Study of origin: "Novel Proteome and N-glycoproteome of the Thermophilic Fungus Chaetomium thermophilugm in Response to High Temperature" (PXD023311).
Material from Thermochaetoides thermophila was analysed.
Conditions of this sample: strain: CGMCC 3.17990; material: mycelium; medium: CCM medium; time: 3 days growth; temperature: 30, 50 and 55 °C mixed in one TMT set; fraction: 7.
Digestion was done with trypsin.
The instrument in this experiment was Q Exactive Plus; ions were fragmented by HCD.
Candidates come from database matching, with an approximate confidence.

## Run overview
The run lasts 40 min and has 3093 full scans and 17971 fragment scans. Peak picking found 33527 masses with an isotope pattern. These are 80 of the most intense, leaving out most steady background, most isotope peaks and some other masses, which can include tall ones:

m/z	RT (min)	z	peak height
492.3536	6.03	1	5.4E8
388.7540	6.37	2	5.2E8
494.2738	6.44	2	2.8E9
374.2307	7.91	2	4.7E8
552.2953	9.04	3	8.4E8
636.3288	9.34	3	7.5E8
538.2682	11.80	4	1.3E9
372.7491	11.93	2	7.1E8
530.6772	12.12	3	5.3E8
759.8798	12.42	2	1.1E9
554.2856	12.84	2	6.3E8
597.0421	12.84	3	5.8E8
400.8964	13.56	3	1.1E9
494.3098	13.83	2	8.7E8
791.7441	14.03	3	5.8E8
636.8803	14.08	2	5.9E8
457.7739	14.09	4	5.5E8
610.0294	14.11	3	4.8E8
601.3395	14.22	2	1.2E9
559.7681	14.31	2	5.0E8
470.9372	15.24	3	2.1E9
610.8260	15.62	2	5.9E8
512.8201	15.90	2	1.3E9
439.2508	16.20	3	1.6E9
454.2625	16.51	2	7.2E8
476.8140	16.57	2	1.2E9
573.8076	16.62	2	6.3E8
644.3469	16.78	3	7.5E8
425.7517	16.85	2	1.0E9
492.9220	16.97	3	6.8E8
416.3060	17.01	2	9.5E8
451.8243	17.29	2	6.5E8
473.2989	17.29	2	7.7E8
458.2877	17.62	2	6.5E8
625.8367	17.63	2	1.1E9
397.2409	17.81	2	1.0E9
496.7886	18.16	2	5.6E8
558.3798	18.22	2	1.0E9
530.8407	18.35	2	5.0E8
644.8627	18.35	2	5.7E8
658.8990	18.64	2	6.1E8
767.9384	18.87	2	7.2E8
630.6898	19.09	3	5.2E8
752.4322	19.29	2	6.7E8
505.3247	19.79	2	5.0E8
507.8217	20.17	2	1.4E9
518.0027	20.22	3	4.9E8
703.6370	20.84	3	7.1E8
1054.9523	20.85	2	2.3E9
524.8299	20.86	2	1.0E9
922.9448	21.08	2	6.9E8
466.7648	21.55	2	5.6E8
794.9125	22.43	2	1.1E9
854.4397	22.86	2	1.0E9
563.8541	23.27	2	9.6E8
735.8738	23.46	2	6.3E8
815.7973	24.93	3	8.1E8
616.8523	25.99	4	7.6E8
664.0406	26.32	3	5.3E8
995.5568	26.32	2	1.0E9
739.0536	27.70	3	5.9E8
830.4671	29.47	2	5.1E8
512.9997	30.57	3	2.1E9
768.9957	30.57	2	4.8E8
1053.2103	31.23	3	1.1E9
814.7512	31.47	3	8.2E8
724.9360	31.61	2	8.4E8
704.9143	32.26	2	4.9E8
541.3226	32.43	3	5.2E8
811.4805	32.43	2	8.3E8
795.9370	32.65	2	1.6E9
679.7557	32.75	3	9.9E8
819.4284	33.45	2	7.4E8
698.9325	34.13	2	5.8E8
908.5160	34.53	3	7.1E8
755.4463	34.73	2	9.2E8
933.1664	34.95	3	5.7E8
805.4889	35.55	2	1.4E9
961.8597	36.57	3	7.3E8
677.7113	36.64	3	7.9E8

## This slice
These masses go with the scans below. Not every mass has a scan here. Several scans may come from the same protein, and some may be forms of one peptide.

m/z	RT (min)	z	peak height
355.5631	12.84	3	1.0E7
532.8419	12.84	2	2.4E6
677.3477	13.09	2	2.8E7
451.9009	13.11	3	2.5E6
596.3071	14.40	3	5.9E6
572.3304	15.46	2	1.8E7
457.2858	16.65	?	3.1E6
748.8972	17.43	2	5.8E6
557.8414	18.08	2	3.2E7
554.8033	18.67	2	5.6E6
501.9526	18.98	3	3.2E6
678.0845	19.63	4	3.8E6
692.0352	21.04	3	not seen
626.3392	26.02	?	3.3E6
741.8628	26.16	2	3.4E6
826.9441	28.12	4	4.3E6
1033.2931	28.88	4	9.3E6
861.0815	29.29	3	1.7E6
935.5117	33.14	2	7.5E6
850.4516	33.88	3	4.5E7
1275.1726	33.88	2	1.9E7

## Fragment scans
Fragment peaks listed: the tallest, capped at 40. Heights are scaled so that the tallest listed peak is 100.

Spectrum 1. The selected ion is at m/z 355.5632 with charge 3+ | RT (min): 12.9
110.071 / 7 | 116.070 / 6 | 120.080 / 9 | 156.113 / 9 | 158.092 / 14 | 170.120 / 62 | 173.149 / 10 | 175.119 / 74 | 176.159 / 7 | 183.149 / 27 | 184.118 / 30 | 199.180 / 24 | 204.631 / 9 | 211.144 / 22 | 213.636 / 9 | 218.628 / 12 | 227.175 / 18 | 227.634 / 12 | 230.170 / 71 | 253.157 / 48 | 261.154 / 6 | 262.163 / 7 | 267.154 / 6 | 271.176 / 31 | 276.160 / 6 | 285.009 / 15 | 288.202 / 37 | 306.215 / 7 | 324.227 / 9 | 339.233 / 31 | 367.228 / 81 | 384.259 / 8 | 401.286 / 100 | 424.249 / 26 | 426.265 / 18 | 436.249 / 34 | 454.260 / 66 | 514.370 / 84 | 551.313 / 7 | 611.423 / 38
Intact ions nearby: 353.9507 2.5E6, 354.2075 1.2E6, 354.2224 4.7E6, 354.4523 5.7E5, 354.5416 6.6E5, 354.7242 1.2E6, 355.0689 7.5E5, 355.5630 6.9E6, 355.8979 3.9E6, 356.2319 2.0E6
Fragment annotation:
175.119 y1 +R
288.202 y2 +I
401.286 y3 +I
514.370 y4 +L
611.423 y5 +P
306.215 y5++
367.228 b1 +(tmt)-H
184.118 b1++
454.260 b2 +S
227.634 b2++
551.313 b3 +P
276.160 b3++
158.092 y1-NH3
271.176 y2-NH3
384.259 y3-NH3
436.249 b2-H2O
218.628 b2-H2O++
267.154 b3-H2O++
339.233 a1
426.265 a2
183.149 internal-PL-CO
199.180 internal-LI-CO
211.144 internal-PL
227.175 internal-LI
324.227 internal-PLI
110.071 immonium H
230.170 cleaved tag
Interpretation: (tmt)-HSPLIIR (very high)
Source protein: Zn(2)-C6 fungal-type domain-containing protein (CTHT_0031690, G0S4N9, Chaetomium thermophilum)

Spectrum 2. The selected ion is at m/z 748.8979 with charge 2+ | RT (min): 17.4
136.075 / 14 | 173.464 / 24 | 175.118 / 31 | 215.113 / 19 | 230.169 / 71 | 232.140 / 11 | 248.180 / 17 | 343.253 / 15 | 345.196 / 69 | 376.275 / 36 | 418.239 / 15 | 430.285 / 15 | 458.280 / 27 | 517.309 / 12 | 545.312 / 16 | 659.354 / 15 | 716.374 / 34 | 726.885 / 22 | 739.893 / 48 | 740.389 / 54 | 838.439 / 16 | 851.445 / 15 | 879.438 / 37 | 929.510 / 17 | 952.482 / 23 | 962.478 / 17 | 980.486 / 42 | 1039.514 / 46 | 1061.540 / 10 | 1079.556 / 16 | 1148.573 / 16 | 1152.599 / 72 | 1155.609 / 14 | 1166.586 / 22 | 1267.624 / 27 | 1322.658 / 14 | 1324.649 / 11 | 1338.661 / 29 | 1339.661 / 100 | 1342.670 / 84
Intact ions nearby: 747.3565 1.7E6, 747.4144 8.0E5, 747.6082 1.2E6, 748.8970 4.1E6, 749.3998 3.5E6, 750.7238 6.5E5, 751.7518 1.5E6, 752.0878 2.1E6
Fragment annotation:
175.118 y1 +R
232.140 y2 +G
418.239 y4 +SV
517.309 y5 +V
838.439 y8 +GYT
952.482 y9 +N
1039.514 y10 +S
1152.599 y11 +L
345.196 b1 +(tmt)-D
458.280 b2 +L
545.312 b3 +S
659.354 b4 +N
716.374 b5 +G
879.438 b6 +Y
980.486 b7 +T
1079.556 b8 +V
1166.586 b9 +S
215.113 y2-NH3
962.478 b7-H2O
1061.540 b8-H2O
1148.573 b9-H2O
430.285 a2
851.445 a6
739.893 precursor-H2O++
740.389 precursor-NH3++
136.075 immonium Y
230.169 cleaved tag
Interpretation: (tmt)-DLSNGYTVSVGR (very high)
Source protein: Aspartate-semialdehyde dehydrogenase (CTHT_0014710, G0S1T1, Chaetomium thermophilum)

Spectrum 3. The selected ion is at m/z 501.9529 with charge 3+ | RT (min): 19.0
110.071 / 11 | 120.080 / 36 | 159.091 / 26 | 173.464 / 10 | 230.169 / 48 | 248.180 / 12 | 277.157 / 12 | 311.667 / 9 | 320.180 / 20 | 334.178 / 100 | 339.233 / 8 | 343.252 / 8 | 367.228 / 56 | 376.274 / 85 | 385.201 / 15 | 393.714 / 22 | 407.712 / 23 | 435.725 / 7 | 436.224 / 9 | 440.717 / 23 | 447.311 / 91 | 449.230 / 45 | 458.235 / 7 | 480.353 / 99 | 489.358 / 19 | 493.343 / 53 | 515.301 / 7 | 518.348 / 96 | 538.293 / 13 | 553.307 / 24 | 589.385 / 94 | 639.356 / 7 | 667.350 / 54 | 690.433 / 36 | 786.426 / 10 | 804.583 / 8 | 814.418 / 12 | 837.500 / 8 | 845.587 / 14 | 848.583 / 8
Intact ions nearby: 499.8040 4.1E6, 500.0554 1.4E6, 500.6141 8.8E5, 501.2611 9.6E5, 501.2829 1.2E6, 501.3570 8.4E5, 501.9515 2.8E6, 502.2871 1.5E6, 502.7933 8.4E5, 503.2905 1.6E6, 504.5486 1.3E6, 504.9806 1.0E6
Fragment annotation:
376.274 y1 +K(tmt)
447.311 y2 +A
518.348 y3 +A
589.385 y4 +A
690.433 y5 +T
837.500 y6 +F
367.228 b1 +(tmt)-H
553.307 b2 +W
277.157 b2++
667.350 b3 +N
334.178 b3++
814.418 b4 +F
407.712 b4++
458.235 b5++ +T
449.230 b5-H2O++
339.233 a1
639.356 a3
786.426 a4
110.071 immonium H
120.080 immonium F
159.091 immonium W
230.169 cleaved tag
Interpretation: (tmt)-HWNFTAAAK(tmt) (very high)
Source protein: Glutamate carboxypeptidase-like protein (CTHT_0040340, G0S9Y6, Chaetomium thermophilum)

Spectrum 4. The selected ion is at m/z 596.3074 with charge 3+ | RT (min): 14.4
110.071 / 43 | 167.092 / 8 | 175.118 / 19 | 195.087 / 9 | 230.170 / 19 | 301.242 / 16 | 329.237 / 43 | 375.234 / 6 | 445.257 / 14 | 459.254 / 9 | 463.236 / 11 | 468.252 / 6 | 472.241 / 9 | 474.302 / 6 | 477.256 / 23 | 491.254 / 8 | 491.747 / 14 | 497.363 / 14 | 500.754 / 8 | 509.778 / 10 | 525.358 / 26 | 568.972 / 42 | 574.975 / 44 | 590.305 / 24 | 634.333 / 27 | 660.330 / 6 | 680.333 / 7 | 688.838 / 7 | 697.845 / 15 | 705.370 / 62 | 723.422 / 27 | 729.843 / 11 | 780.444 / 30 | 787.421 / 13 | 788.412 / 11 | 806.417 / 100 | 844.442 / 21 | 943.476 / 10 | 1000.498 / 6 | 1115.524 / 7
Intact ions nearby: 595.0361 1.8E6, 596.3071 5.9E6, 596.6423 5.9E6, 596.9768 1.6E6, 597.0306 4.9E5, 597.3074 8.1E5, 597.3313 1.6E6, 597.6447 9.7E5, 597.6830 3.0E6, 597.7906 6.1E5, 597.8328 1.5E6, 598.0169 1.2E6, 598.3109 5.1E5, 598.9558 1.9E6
Fragment annotation:
175.118 y1 +R
375.234 y3 +SL
474.302 y4 +V
634.333 y5 +C(cam)
705.370 y6 +A
806.417 y7 +T
943.476 y8 +H
472.241 y8++
1000.498 y9 +G
500.754 y9++
1115.524 y10 +D
729.843 y13++ +PVM(ox)
329.237 b1 +(tmt)-V
525.358 b3 +PV
787.421 b5 +M(ox)D
844.442 b6 +G
491.254 b7++ +H
788.412 y7-H2O
463.236 y8-H2O++
491.747 y9-H2O++
723.422 b5-CH4SO
780.444 b6-CH4SO
697.845 b11-H2O++
301.242 a1
497.363 a3
574.975 precursor-CH4SO+++
590.305 precursor-H2O+++
167.092 internal-GH-CO
195.087 internal-GH
110.071 immonium H
230.170 cleaved tag
Interpretation: (tmt)-VPVM(ox)DGHTAC(cam)VSLR (very high)
Source protein: Aspartate-semialdehyde dehydrogenase (CTHT_0014710, G0S1T1, Chaetomium thermophilum)

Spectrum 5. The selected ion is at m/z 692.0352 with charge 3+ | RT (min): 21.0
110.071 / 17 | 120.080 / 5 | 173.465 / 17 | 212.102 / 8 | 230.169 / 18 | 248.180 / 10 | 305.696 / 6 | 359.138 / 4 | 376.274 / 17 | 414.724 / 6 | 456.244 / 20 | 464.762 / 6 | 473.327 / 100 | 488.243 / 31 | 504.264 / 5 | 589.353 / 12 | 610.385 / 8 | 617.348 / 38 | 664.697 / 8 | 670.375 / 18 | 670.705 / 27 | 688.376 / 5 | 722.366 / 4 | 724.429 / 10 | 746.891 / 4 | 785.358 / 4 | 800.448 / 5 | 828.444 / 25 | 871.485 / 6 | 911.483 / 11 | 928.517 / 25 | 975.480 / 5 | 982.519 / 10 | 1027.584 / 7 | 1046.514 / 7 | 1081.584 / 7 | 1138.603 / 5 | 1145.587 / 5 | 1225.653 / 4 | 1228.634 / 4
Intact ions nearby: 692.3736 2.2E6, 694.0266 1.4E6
Fragment annotation: none made
Interpretation: unknown

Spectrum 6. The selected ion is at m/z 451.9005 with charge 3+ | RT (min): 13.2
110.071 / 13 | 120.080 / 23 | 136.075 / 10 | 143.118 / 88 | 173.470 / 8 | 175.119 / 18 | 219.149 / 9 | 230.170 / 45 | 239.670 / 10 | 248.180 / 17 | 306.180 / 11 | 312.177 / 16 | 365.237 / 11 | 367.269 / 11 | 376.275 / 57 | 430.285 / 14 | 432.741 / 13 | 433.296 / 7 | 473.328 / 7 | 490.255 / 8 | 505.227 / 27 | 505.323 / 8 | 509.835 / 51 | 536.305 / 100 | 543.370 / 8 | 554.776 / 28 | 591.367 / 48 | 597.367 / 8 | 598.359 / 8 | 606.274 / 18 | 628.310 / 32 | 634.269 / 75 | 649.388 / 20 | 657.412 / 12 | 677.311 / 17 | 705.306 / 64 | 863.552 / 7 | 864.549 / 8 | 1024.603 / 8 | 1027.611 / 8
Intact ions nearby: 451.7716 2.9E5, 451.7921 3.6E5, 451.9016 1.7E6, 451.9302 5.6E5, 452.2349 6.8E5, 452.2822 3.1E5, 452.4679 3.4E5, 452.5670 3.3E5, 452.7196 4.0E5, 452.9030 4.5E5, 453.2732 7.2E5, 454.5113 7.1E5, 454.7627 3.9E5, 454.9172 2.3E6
Fragment annotation:
376.275 y1 +K(tmt)
536.305 y2 +C(cam)
649.388 y3 +I
505.227 b2 +(tmt)-DC(cam)
634.269 b3 +E
705.306 b4 +A
606.274 a3
677.311 a4
230.170 cleaved tag
Interpretation: (tmt)-DC(cam)EAIC(cam)K(tmt) (very high)
Source protein: homocitrate synthase (CTHT_0044760, G0S969, Chaetomium thermophilum)

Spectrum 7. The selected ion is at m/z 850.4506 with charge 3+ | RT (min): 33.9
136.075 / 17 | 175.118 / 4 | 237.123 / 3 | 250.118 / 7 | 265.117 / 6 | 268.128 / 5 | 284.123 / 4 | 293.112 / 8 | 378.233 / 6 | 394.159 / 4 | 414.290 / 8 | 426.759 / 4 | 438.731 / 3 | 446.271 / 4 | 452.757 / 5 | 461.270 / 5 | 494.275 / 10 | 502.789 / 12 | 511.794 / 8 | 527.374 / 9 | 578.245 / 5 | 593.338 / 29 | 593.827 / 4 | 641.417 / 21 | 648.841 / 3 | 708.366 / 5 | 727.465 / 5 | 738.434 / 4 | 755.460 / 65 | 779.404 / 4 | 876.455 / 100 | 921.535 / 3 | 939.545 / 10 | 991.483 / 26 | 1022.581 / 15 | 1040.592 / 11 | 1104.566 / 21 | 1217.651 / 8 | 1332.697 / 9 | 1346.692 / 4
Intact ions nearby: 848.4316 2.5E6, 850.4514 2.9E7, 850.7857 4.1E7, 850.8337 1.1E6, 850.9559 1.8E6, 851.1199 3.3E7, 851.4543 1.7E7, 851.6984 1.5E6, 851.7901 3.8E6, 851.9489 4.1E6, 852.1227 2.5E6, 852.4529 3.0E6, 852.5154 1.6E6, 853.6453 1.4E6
Fragment annotation:
175.118 y1 +R
446.271 y4 +GLT
593.338 y5 +F
708.366 y6 +D
779.404 y7 +A
876.455 y8 +P
438.731 y8++
991.483 y9 +D
1104.566 y10 +L
1217.651 y11 +I
1346.692 y12 +E
414.290 b2 +(tmt)-AI
527.374 b3 +L
641.417 b4 +N
755.460 b5 +N
939.545 b7 +PS
1040.592 b8 +T
1332.697 b10 +YE
738.434 b5-NH3
921.535 b7-H2O
1022.581 b8-H2O
727.465 a5
237.123 internal-TY-CO
265.117 internal-TY
284.123 internal-DPA
293.112 internal-YE
394.159 internal-TYE
578.245 internal-PSTYE
136.075 immonium Y
Interpretation: (tmt)-AILNNPSTYEILDPADFGLTR (very high)
Source protein: homocitrate synthase (CTHT_0044760, G0S969, Chaetomium thermophilum)

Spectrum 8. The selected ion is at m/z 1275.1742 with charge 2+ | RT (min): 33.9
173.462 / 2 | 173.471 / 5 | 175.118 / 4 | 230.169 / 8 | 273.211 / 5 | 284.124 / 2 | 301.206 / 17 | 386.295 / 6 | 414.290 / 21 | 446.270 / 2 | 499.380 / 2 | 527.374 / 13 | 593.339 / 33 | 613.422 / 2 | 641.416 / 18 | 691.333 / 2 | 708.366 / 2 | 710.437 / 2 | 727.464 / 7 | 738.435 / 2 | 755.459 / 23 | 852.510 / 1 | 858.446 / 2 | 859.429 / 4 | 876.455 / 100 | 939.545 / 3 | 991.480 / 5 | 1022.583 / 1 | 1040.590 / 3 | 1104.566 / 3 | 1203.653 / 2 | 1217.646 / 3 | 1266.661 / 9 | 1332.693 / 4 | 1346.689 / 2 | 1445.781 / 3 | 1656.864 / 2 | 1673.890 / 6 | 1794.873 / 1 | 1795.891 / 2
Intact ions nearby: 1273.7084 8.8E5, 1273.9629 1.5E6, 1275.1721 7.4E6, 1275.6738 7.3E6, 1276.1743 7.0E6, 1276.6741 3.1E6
The same neutral mass as scan 7, at another charge and at about the same time. Recurring here: that scan's y4, y5, y6, y8, y9, y10, y11 and y12.
Fragment annotation:
175.118 y1 +R
446.270 y4 +GLT
593.339 y5 +F
708.366 y6 +D
876.455 y8 +PA
991.480 y9 +D
1104.566 y10 +L
1217.646 y11 +I
1346.689 y12 +E
1794.873 y16
301.206 b1 +(tmt)-A
414.290 b2 +I
527.374 b3 +L
641.416 b4 +N
755.459 b5 +N
852.510 b6 +P
939.545 b7 +S
1040.590 b8 +T
1203.653 b9 +Y
1332.693 b10 +E
1445.781 b11 +I
1673.890 b13 +LD
691.333 y6-NH3
858.446 y8-H2O
859.429 y8-NH3
738.435 b5-NH3
1022.583 b8-H2O
1656.864 b13-NH3
273.211 a1
386.295 a2
499.380 a3
613.422 a4
727.464 a5
1266.661 precursor-NH3++
284.124 internal-DPA
230.169 cleaved tag
1795.891 y16 M+1
Interpretation: (tmt)-AILNNPSTYEILDPADFGLTR (very high)
Source protein: homocitrate synthase (CTHT_0044760, G0S969, Chaetomium thermophilum)

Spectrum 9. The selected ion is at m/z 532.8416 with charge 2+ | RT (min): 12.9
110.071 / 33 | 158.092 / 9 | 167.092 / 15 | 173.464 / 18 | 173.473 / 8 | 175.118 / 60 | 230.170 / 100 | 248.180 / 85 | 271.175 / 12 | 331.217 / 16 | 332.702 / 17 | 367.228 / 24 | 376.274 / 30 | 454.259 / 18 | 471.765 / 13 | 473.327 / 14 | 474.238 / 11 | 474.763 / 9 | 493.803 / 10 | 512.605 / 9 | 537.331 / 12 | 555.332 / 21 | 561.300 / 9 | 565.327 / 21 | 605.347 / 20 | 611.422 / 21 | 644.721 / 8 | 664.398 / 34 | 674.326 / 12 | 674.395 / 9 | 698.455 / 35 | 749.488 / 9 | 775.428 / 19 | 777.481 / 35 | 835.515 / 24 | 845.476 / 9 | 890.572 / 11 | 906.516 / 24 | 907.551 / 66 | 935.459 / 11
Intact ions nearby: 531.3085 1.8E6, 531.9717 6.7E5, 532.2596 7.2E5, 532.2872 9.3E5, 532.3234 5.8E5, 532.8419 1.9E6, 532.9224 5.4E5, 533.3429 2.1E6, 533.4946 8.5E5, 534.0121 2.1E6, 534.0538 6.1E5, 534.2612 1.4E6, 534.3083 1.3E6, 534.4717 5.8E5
The same neutral mass as scan 1, in a different charge state and at about the same time. The peaks in common include that scan's b1, b2, y1 and y5.
Fragment annotation:
175.118 y1 +R
611.422 y5
698.455 y6 +S
367.228 b1 +(tmt)-H
454.259 b2 +S
664.398 b4 +PL
332.702 b4++
777.481 b5 +I
890.572 b6 +I
158.092 y1-NH3
271.175 y2-NH3
749.488 a5
110.071 immonium H
230.170 cleaved tag
Interpretation: (tmt)-HSPLIIR (high)
Source protein: Zn(2)-C6 fungal-type domain-containing protein (CTHT_0031690, G0S4N9, Chaetomium thermophilum)

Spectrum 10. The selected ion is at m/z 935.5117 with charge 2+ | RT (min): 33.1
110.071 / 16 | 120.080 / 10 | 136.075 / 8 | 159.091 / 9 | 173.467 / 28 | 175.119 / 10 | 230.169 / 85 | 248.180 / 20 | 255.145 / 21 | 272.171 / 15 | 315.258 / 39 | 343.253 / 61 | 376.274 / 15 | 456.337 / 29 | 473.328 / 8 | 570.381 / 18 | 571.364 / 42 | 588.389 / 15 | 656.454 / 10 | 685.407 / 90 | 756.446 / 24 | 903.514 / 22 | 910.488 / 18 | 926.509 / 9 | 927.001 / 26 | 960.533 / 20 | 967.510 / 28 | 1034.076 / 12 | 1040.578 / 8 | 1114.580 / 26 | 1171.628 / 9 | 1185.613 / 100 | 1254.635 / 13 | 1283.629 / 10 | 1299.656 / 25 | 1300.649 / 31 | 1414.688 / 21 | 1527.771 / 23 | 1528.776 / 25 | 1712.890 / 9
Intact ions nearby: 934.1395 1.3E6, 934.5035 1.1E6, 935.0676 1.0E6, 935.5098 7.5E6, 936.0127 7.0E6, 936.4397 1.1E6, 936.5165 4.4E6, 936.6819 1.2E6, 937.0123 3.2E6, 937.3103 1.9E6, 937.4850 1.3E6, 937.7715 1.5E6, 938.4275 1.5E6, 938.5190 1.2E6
Fragment annotation:
175.119 y1 +R
272.171 y2 +P
910.488 y9
967.510 y10 +G
1114.580 y11 +F
1185.613 y12 +A
1300.649 y13 +N(deam)
1414.688 y14 +N
1527.771 y15 +L
343.253 b1 +(tmt)-I
456.337 b2 +L
570.381 b3 +N
685.407 b4 +N(deam)
756.446 b5 +A
903.514 b6 +F
960.533 b7 +G
1171.628 b10 +PGG
255.145 y2-NH3
315.258 a1
926.509 precursor-H2O++
927.001 precursor-NH3++
120.080 immonium F
159.091 immonium W
230.169 cleaved tag
1528.776 y15 M+1
Interpretation: (tmt)-ILNN(deam)AFGPGGWGLAPR (moderate); else (tmt)-ILN(deam)NAFGPGGWGLAPR (very low)
Same sequence; the site is what is uncertain.
Source protein: Mitochondrial genome maintenance protein MGM101 (CTHT_0044670, G0S960, Chaetomium thermophilum)

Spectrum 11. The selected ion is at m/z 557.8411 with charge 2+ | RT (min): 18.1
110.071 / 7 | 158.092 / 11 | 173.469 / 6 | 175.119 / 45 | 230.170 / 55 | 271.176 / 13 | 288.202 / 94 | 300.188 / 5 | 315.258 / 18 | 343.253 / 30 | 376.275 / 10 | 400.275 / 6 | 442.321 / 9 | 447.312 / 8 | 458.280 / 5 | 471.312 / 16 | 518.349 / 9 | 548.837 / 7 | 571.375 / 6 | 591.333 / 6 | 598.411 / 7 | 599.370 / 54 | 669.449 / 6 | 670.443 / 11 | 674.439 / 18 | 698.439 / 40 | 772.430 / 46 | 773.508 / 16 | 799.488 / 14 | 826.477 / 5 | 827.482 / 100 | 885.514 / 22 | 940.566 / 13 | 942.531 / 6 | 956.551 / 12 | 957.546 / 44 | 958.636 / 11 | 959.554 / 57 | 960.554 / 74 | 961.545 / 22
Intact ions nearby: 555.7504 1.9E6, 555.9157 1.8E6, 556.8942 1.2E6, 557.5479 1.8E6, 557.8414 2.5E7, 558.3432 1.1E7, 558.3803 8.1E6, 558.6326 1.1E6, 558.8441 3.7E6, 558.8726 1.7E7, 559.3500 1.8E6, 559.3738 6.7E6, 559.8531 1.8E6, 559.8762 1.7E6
Fragment annotation:
175.119 y1 +R
288.202 y2 +L
772.430 y7
343.253 b1 +(tmt)-L
400.275 b2 +G
471.312 b3 +A
599.370 b4 +Q
698.439 b5 +V
827.482 b6 +E
940.566 b7 +L
158.092 y1-NH3
271.176 y2-NH3
315.258 a1
571.375 a4
670.443 a5
799.488 a6
548.837 precursor-H2O++
230.170 cleaved tag
Interpretation: (tmt)-LGAQVELR (very high)
Source protein: Glutamate carboxypeptidase-like protein (CTHT_0040340, G0S9Y6, Chaetomium thermophilum)
Another precursor seems to contribute: (tmt)-LVGVAAK(tmt)/2 at m/z 558.38, with y1 376.275, b2 442.321, y2 447.312, y3 518.349, b4 598.411, b5 669.449, y5 674.439, y6 773.508

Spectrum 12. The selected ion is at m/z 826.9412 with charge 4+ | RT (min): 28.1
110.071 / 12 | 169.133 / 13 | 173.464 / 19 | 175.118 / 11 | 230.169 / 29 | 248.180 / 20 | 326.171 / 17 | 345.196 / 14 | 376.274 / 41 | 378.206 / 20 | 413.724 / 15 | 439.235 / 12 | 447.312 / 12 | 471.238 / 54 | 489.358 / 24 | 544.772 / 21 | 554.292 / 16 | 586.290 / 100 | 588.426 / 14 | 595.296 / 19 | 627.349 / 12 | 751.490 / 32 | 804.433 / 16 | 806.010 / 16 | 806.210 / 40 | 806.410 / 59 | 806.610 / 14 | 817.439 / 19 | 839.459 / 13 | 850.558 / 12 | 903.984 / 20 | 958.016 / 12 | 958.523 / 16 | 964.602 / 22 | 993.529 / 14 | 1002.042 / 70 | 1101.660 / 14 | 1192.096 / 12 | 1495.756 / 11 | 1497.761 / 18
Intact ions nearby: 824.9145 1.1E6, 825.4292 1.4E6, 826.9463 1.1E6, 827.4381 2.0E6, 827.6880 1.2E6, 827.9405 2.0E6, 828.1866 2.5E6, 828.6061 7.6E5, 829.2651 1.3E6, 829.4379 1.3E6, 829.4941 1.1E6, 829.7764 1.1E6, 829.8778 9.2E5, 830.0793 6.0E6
Fragment annotation:
376.274 y1 +K(tmt)
489.358 y2 +I
588.426 y3 +V
751.490 y4 +Y
850.558 y5 +V
964.602 y6 +N
1101.660 y7 +H
839.459 y12++
903.984 y13++ +E
1002.042 y15++ +PV
627.349 b3 +(tmt)-M(ox)LH
378.206 b4++ +Q
413.724 b5++ +A
471.238 b6++ +D
544.772 b7++ +F
595.296 b8++ +T
993.529 y15-NH3++
586.290 b8-H2O++
326.171 internal-PVE
110.071 immonium H
230.169 cleaved tag
Interpretation: (tmt)-M(ox)LHQADFTIPVEIEGNYHNVYVIK(tmt) (very high)
Source protein: FCP1 homology domain-containing protein (CTHT_0056880, G0SCE0, Chaetomium thermophilum)

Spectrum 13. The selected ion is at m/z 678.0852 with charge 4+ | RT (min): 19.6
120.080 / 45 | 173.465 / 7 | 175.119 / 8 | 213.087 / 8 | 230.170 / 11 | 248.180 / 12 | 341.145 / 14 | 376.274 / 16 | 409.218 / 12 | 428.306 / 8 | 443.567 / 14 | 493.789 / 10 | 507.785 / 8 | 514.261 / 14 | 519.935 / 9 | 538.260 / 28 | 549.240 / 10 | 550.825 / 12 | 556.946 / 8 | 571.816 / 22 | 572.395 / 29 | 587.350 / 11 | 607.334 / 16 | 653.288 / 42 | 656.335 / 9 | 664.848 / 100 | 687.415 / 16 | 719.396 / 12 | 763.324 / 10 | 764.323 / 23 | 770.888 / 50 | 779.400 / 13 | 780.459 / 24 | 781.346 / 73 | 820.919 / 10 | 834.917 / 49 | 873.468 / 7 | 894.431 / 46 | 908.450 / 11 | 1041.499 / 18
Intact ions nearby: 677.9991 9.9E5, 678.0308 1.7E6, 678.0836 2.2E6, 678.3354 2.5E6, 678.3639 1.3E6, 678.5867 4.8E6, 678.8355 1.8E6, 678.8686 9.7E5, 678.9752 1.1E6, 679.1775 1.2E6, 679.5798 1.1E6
Fragment annotation:
175.119 y1 +R
409.218 y3 +SF
538.260 y4 +E
653.288 y5 +D
781.346 y6 +Q
894.431 y7 +L
1041.499 y8 +F
428.306 b2 +(tmt)-VV
780.459 b5 +HTN
507.785 b7++ +PH
571.816 b8++ +Q
607.334 b9++ +A
664.848 b10++ +D
443.567 b10+++
770.888 b12++ +PD
514.261 b12+++
834.917 b13++ +Q
556.946 b13+++
908.450 b14++ +F
764.323 y6-NH3
656.335 b10-NH3++
213.087 internal-DP
341.145 internal-PDQ
549.240 internal-PHQAD
120.080 immonium F
230.170 cleaved tag
Interpretation: (tmt)-VVHTNPHQADPDQFLQDESFR (very high)
Source protein: Zn(2)-C6 fungal-type domain-containing protein (CTHT_0031690, G0S4N9, Chaetomium thermophilum)

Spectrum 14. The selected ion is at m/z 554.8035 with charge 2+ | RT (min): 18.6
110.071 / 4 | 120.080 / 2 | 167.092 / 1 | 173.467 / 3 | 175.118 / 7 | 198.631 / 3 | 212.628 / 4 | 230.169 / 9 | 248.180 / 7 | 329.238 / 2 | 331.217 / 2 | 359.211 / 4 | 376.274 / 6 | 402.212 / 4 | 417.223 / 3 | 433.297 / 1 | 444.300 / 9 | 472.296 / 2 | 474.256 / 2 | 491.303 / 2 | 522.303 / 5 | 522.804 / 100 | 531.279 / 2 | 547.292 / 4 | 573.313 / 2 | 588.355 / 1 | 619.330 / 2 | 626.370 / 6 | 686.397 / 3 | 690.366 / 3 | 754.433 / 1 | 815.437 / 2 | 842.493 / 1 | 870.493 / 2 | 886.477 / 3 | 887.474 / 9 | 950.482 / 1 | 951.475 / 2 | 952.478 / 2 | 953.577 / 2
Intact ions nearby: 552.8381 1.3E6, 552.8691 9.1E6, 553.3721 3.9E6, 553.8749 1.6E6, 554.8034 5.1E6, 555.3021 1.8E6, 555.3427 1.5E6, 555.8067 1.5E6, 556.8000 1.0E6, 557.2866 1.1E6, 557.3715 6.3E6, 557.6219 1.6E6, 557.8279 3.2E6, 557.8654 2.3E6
Fragment annotation:
175.118 y1 +R
359.211 b1 +(tmt)-E
472.296 b2 +I
619.330 b3 +M(ox)
690.366 b4 +A
402.212 y3-NH3
573.313 y5-CH4SO
686.397 y6-CH4SO
626.370 b4-CH4SO
870.493 b6-CH4SO
331.217 a1
444.300 a2
522.804 precursor-CH4SO++
120.080 immonium F
230.169 cleaved tag
Interpretation: (tmt)-EIM(ox)APFR (very high)
Source protein: Phenol 2-monooxygenase-like protein (CTHT_0053520, G0SDZ2, Chaetomium thermophilum)

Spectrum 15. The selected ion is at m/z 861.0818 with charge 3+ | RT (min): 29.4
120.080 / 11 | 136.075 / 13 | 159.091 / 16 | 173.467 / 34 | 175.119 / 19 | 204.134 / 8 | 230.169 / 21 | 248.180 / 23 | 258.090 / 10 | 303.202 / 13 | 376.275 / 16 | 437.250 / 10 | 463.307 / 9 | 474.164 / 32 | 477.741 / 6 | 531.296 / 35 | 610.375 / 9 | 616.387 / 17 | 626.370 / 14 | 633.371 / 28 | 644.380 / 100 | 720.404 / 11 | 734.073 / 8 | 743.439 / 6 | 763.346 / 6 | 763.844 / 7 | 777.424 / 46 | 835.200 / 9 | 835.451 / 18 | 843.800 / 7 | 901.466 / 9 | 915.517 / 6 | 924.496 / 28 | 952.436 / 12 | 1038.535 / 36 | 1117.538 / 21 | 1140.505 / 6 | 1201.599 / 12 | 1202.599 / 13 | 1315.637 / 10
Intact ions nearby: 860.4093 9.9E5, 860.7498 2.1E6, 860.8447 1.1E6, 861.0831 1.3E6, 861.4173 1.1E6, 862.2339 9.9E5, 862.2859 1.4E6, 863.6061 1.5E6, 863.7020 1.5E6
Fragment annotation:
175.119 y1 +R
437.250 y3 +YV
633.371 y5 +PV
720.404 y6 +S
777.424 y7 +G
924.496 y8 +F
1038.535 y9 +N
1201.599 y10 +Y
1315.637 y11 +N
531.296 b3 +(tmt)-DVS
644.380 b4 +L
901.466 b6 +PC(cam)
1117.538 b8 +TD
626.370 b4-H2O
616.387 a4
258.090 internal-PC(cam)
474.164 internal-PC(cam)TD
120.080 immonium F
136.075 immonium Y
230.169 cleaved tag
1202.599 y10 M+1
Interpretation: (tmt)-DVSLPC(cam)TDM(ox)NYNFGSPVYVR via the M+2 peak (high)
Source protein: Zn(2)-C6 fungal-type domain-containing protein (CTHT_0031690, G0S4N9, Chaetomium thermophilum)

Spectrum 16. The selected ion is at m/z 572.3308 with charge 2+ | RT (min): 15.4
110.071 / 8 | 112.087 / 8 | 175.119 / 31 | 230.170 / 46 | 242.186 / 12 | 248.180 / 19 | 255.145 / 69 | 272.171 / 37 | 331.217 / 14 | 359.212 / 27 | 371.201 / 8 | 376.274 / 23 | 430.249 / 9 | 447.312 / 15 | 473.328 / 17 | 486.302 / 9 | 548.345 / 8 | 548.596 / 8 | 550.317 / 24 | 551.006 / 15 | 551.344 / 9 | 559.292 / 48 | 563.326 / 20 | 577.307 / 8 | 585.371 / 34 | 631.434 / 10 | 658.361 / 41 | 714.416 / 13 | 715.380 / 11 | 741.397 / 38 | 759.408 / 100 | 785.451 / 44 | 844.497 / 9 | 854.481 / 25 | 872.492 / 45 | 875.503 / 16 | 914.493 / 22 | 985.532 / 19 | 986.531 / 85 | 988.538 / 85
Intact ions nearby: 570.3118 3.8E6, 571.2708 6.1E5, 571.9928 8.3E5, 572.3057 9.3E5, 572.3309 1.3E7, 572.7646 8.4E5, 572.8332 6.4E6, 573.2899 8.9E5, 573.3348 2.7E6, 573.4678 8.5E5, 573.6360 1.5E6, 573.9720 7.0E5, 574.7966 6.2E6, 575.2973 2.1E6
Fragment annotation:
175.119 y1 +R
272.171 y2 +P
486.302 y4 +TI
585.371 y5 +V
714.416 y6 +E
785.451 y7 +A
359.212 b1 +(tmt)-E
430.249 b2 +A
559.292 b3 +E
658.361 b4 +V
759.408 b5 +T
872.492 b6 +I
255.145 y2-NH3
741.397 b5-H2O
854.481 b6-H2O
331.217 a1
844.497 a6
563.326 precursor-H2O++
112.087 immonium R-NH3
230.170 cleaved tag
Interpretation: (tmt)-EAEVTIPR (very high)
Source protein: Zn(2)-C6 fungal-type domain-containing protein (CTHT_0031690, G0S4N9, Chaetomium thermophilum)

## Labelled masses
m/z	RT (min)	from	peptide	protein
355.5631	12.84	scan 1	(tmt)-HSPLIIR	Zn(2)-C6 fungal-type domain-containing protein (G0S4N9)
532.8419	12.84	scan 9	(tmt)-HSPLIIR	Zn(2)-C6 fungal-type domain-containing protein (G0S4N9)
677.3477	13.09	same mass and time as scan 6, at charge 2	(tmt)-DC(cam)EAIC(cam)K(tmt)	homocitrate synthase (G0S969)
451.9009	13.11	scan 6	(tmt)-DC(cam)EAIC(cam)K(tmt)	homocitrate synthase (G0S969)
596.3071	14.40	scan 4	(tmt)-VPVM(ox)DGHTAC(cam)VSLR	Aspartate-semialdehyde dehydrogenase (G0S1T1)
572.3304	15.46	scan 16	(tmt)-EAEVTIPR	Zn(2)-C6 fungal-type domain-containing protein (G0S4N9)
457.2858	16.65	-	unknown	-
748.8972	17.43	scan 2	(tmt)-DLSNGYTVSVGR	Aspartate-semialdehyde dehydrogenase (G0S1T1)
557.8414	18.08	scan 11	(tmt)-LGAQVELR	Glutamate carboxypeptidase-like protein (G0S9Y6)
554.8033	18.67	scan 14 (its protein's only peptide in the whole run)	(tmt)-EIM(ox)APFR	Phenol 2-monooxygenase-like protein (G0SDZ2) (rests on one peptide)
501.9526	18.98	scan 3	(tmt)-HWNFTAAAK(tmt)	Glutamate carboxypeptidase-like protein (G0S9Y6)
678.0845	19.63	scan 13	(tmt)-VVHTNPHQADPDQFLQDESFR	Zn(2)-C6 fungal-type domain-containing protein (G0S4N9)
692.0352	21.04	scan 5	unknown	-
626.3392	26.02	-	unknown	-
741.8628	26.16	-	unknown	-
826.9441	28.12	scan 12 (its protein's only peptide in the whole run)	(tmt)-M(ox)LHQADFTIPVEIEGNYHNVYVIK(tmt)	FCP1 homology domain-containing protein (G0SCE0) (rests on one peptide)
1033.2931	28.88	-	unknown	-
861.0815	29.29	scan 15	(tmt)-DVSLPC(cam)TDM(ox)NYNFGSPVYVR via the M+2 peak	Zn(2)-C6 fungal-type domain-containing protein (G0S4N9)
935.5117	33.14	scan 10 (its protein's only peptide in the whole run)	(tmt)-ILNN(deam)AFGPGGWGLAPR (site uncertain)	Mitochondrial genome maintenance protein MGM101 (G0S960) (rests on one peptide)
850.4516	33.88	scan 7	(tmt)-AILNNPSTYEILDPADFGLTR	homocitrate synthase (G0S969)
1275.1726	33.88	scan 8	(tmt)-AILNNPSTYEILDPADFGLTR	homocitrate synthase (G0S969)

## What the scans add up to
- Scans 1, 9, 13, 15 and 16: 4 peptides of Zn(2)-C6 fungal-type domain-containing protein (CTHT_0031690, G0S4N9, Chaetomium thermophilum). These scans cover residues 155-161, 231-251, 281-300 and 590-597 of its 683 residues.
- Scans 2 and 4: 2 peptides of Aspartate-semialdehyde dehydrogenase (CTHT_0014710, G0S1T1, Chaetomium thermophilum). These scans cover residues 245-258 and 310-321 of its 362 residues.
- Scans 3 and 11: 2 peptides of Glutamate carboxypeptidase-like protein (CTHT_0040340, G0S9Y6, Chaetomium thermophilum). These scans cover residues 141-148 and 475-483 of its 560 residues.
- Scans 6, 7 and 8: 2 peptides of homocitrate synthase (CTHT_0044760, G0S969, Chaetomium thermophilum). These scans cover residues 91-97 and 328-348 of its 437 residues.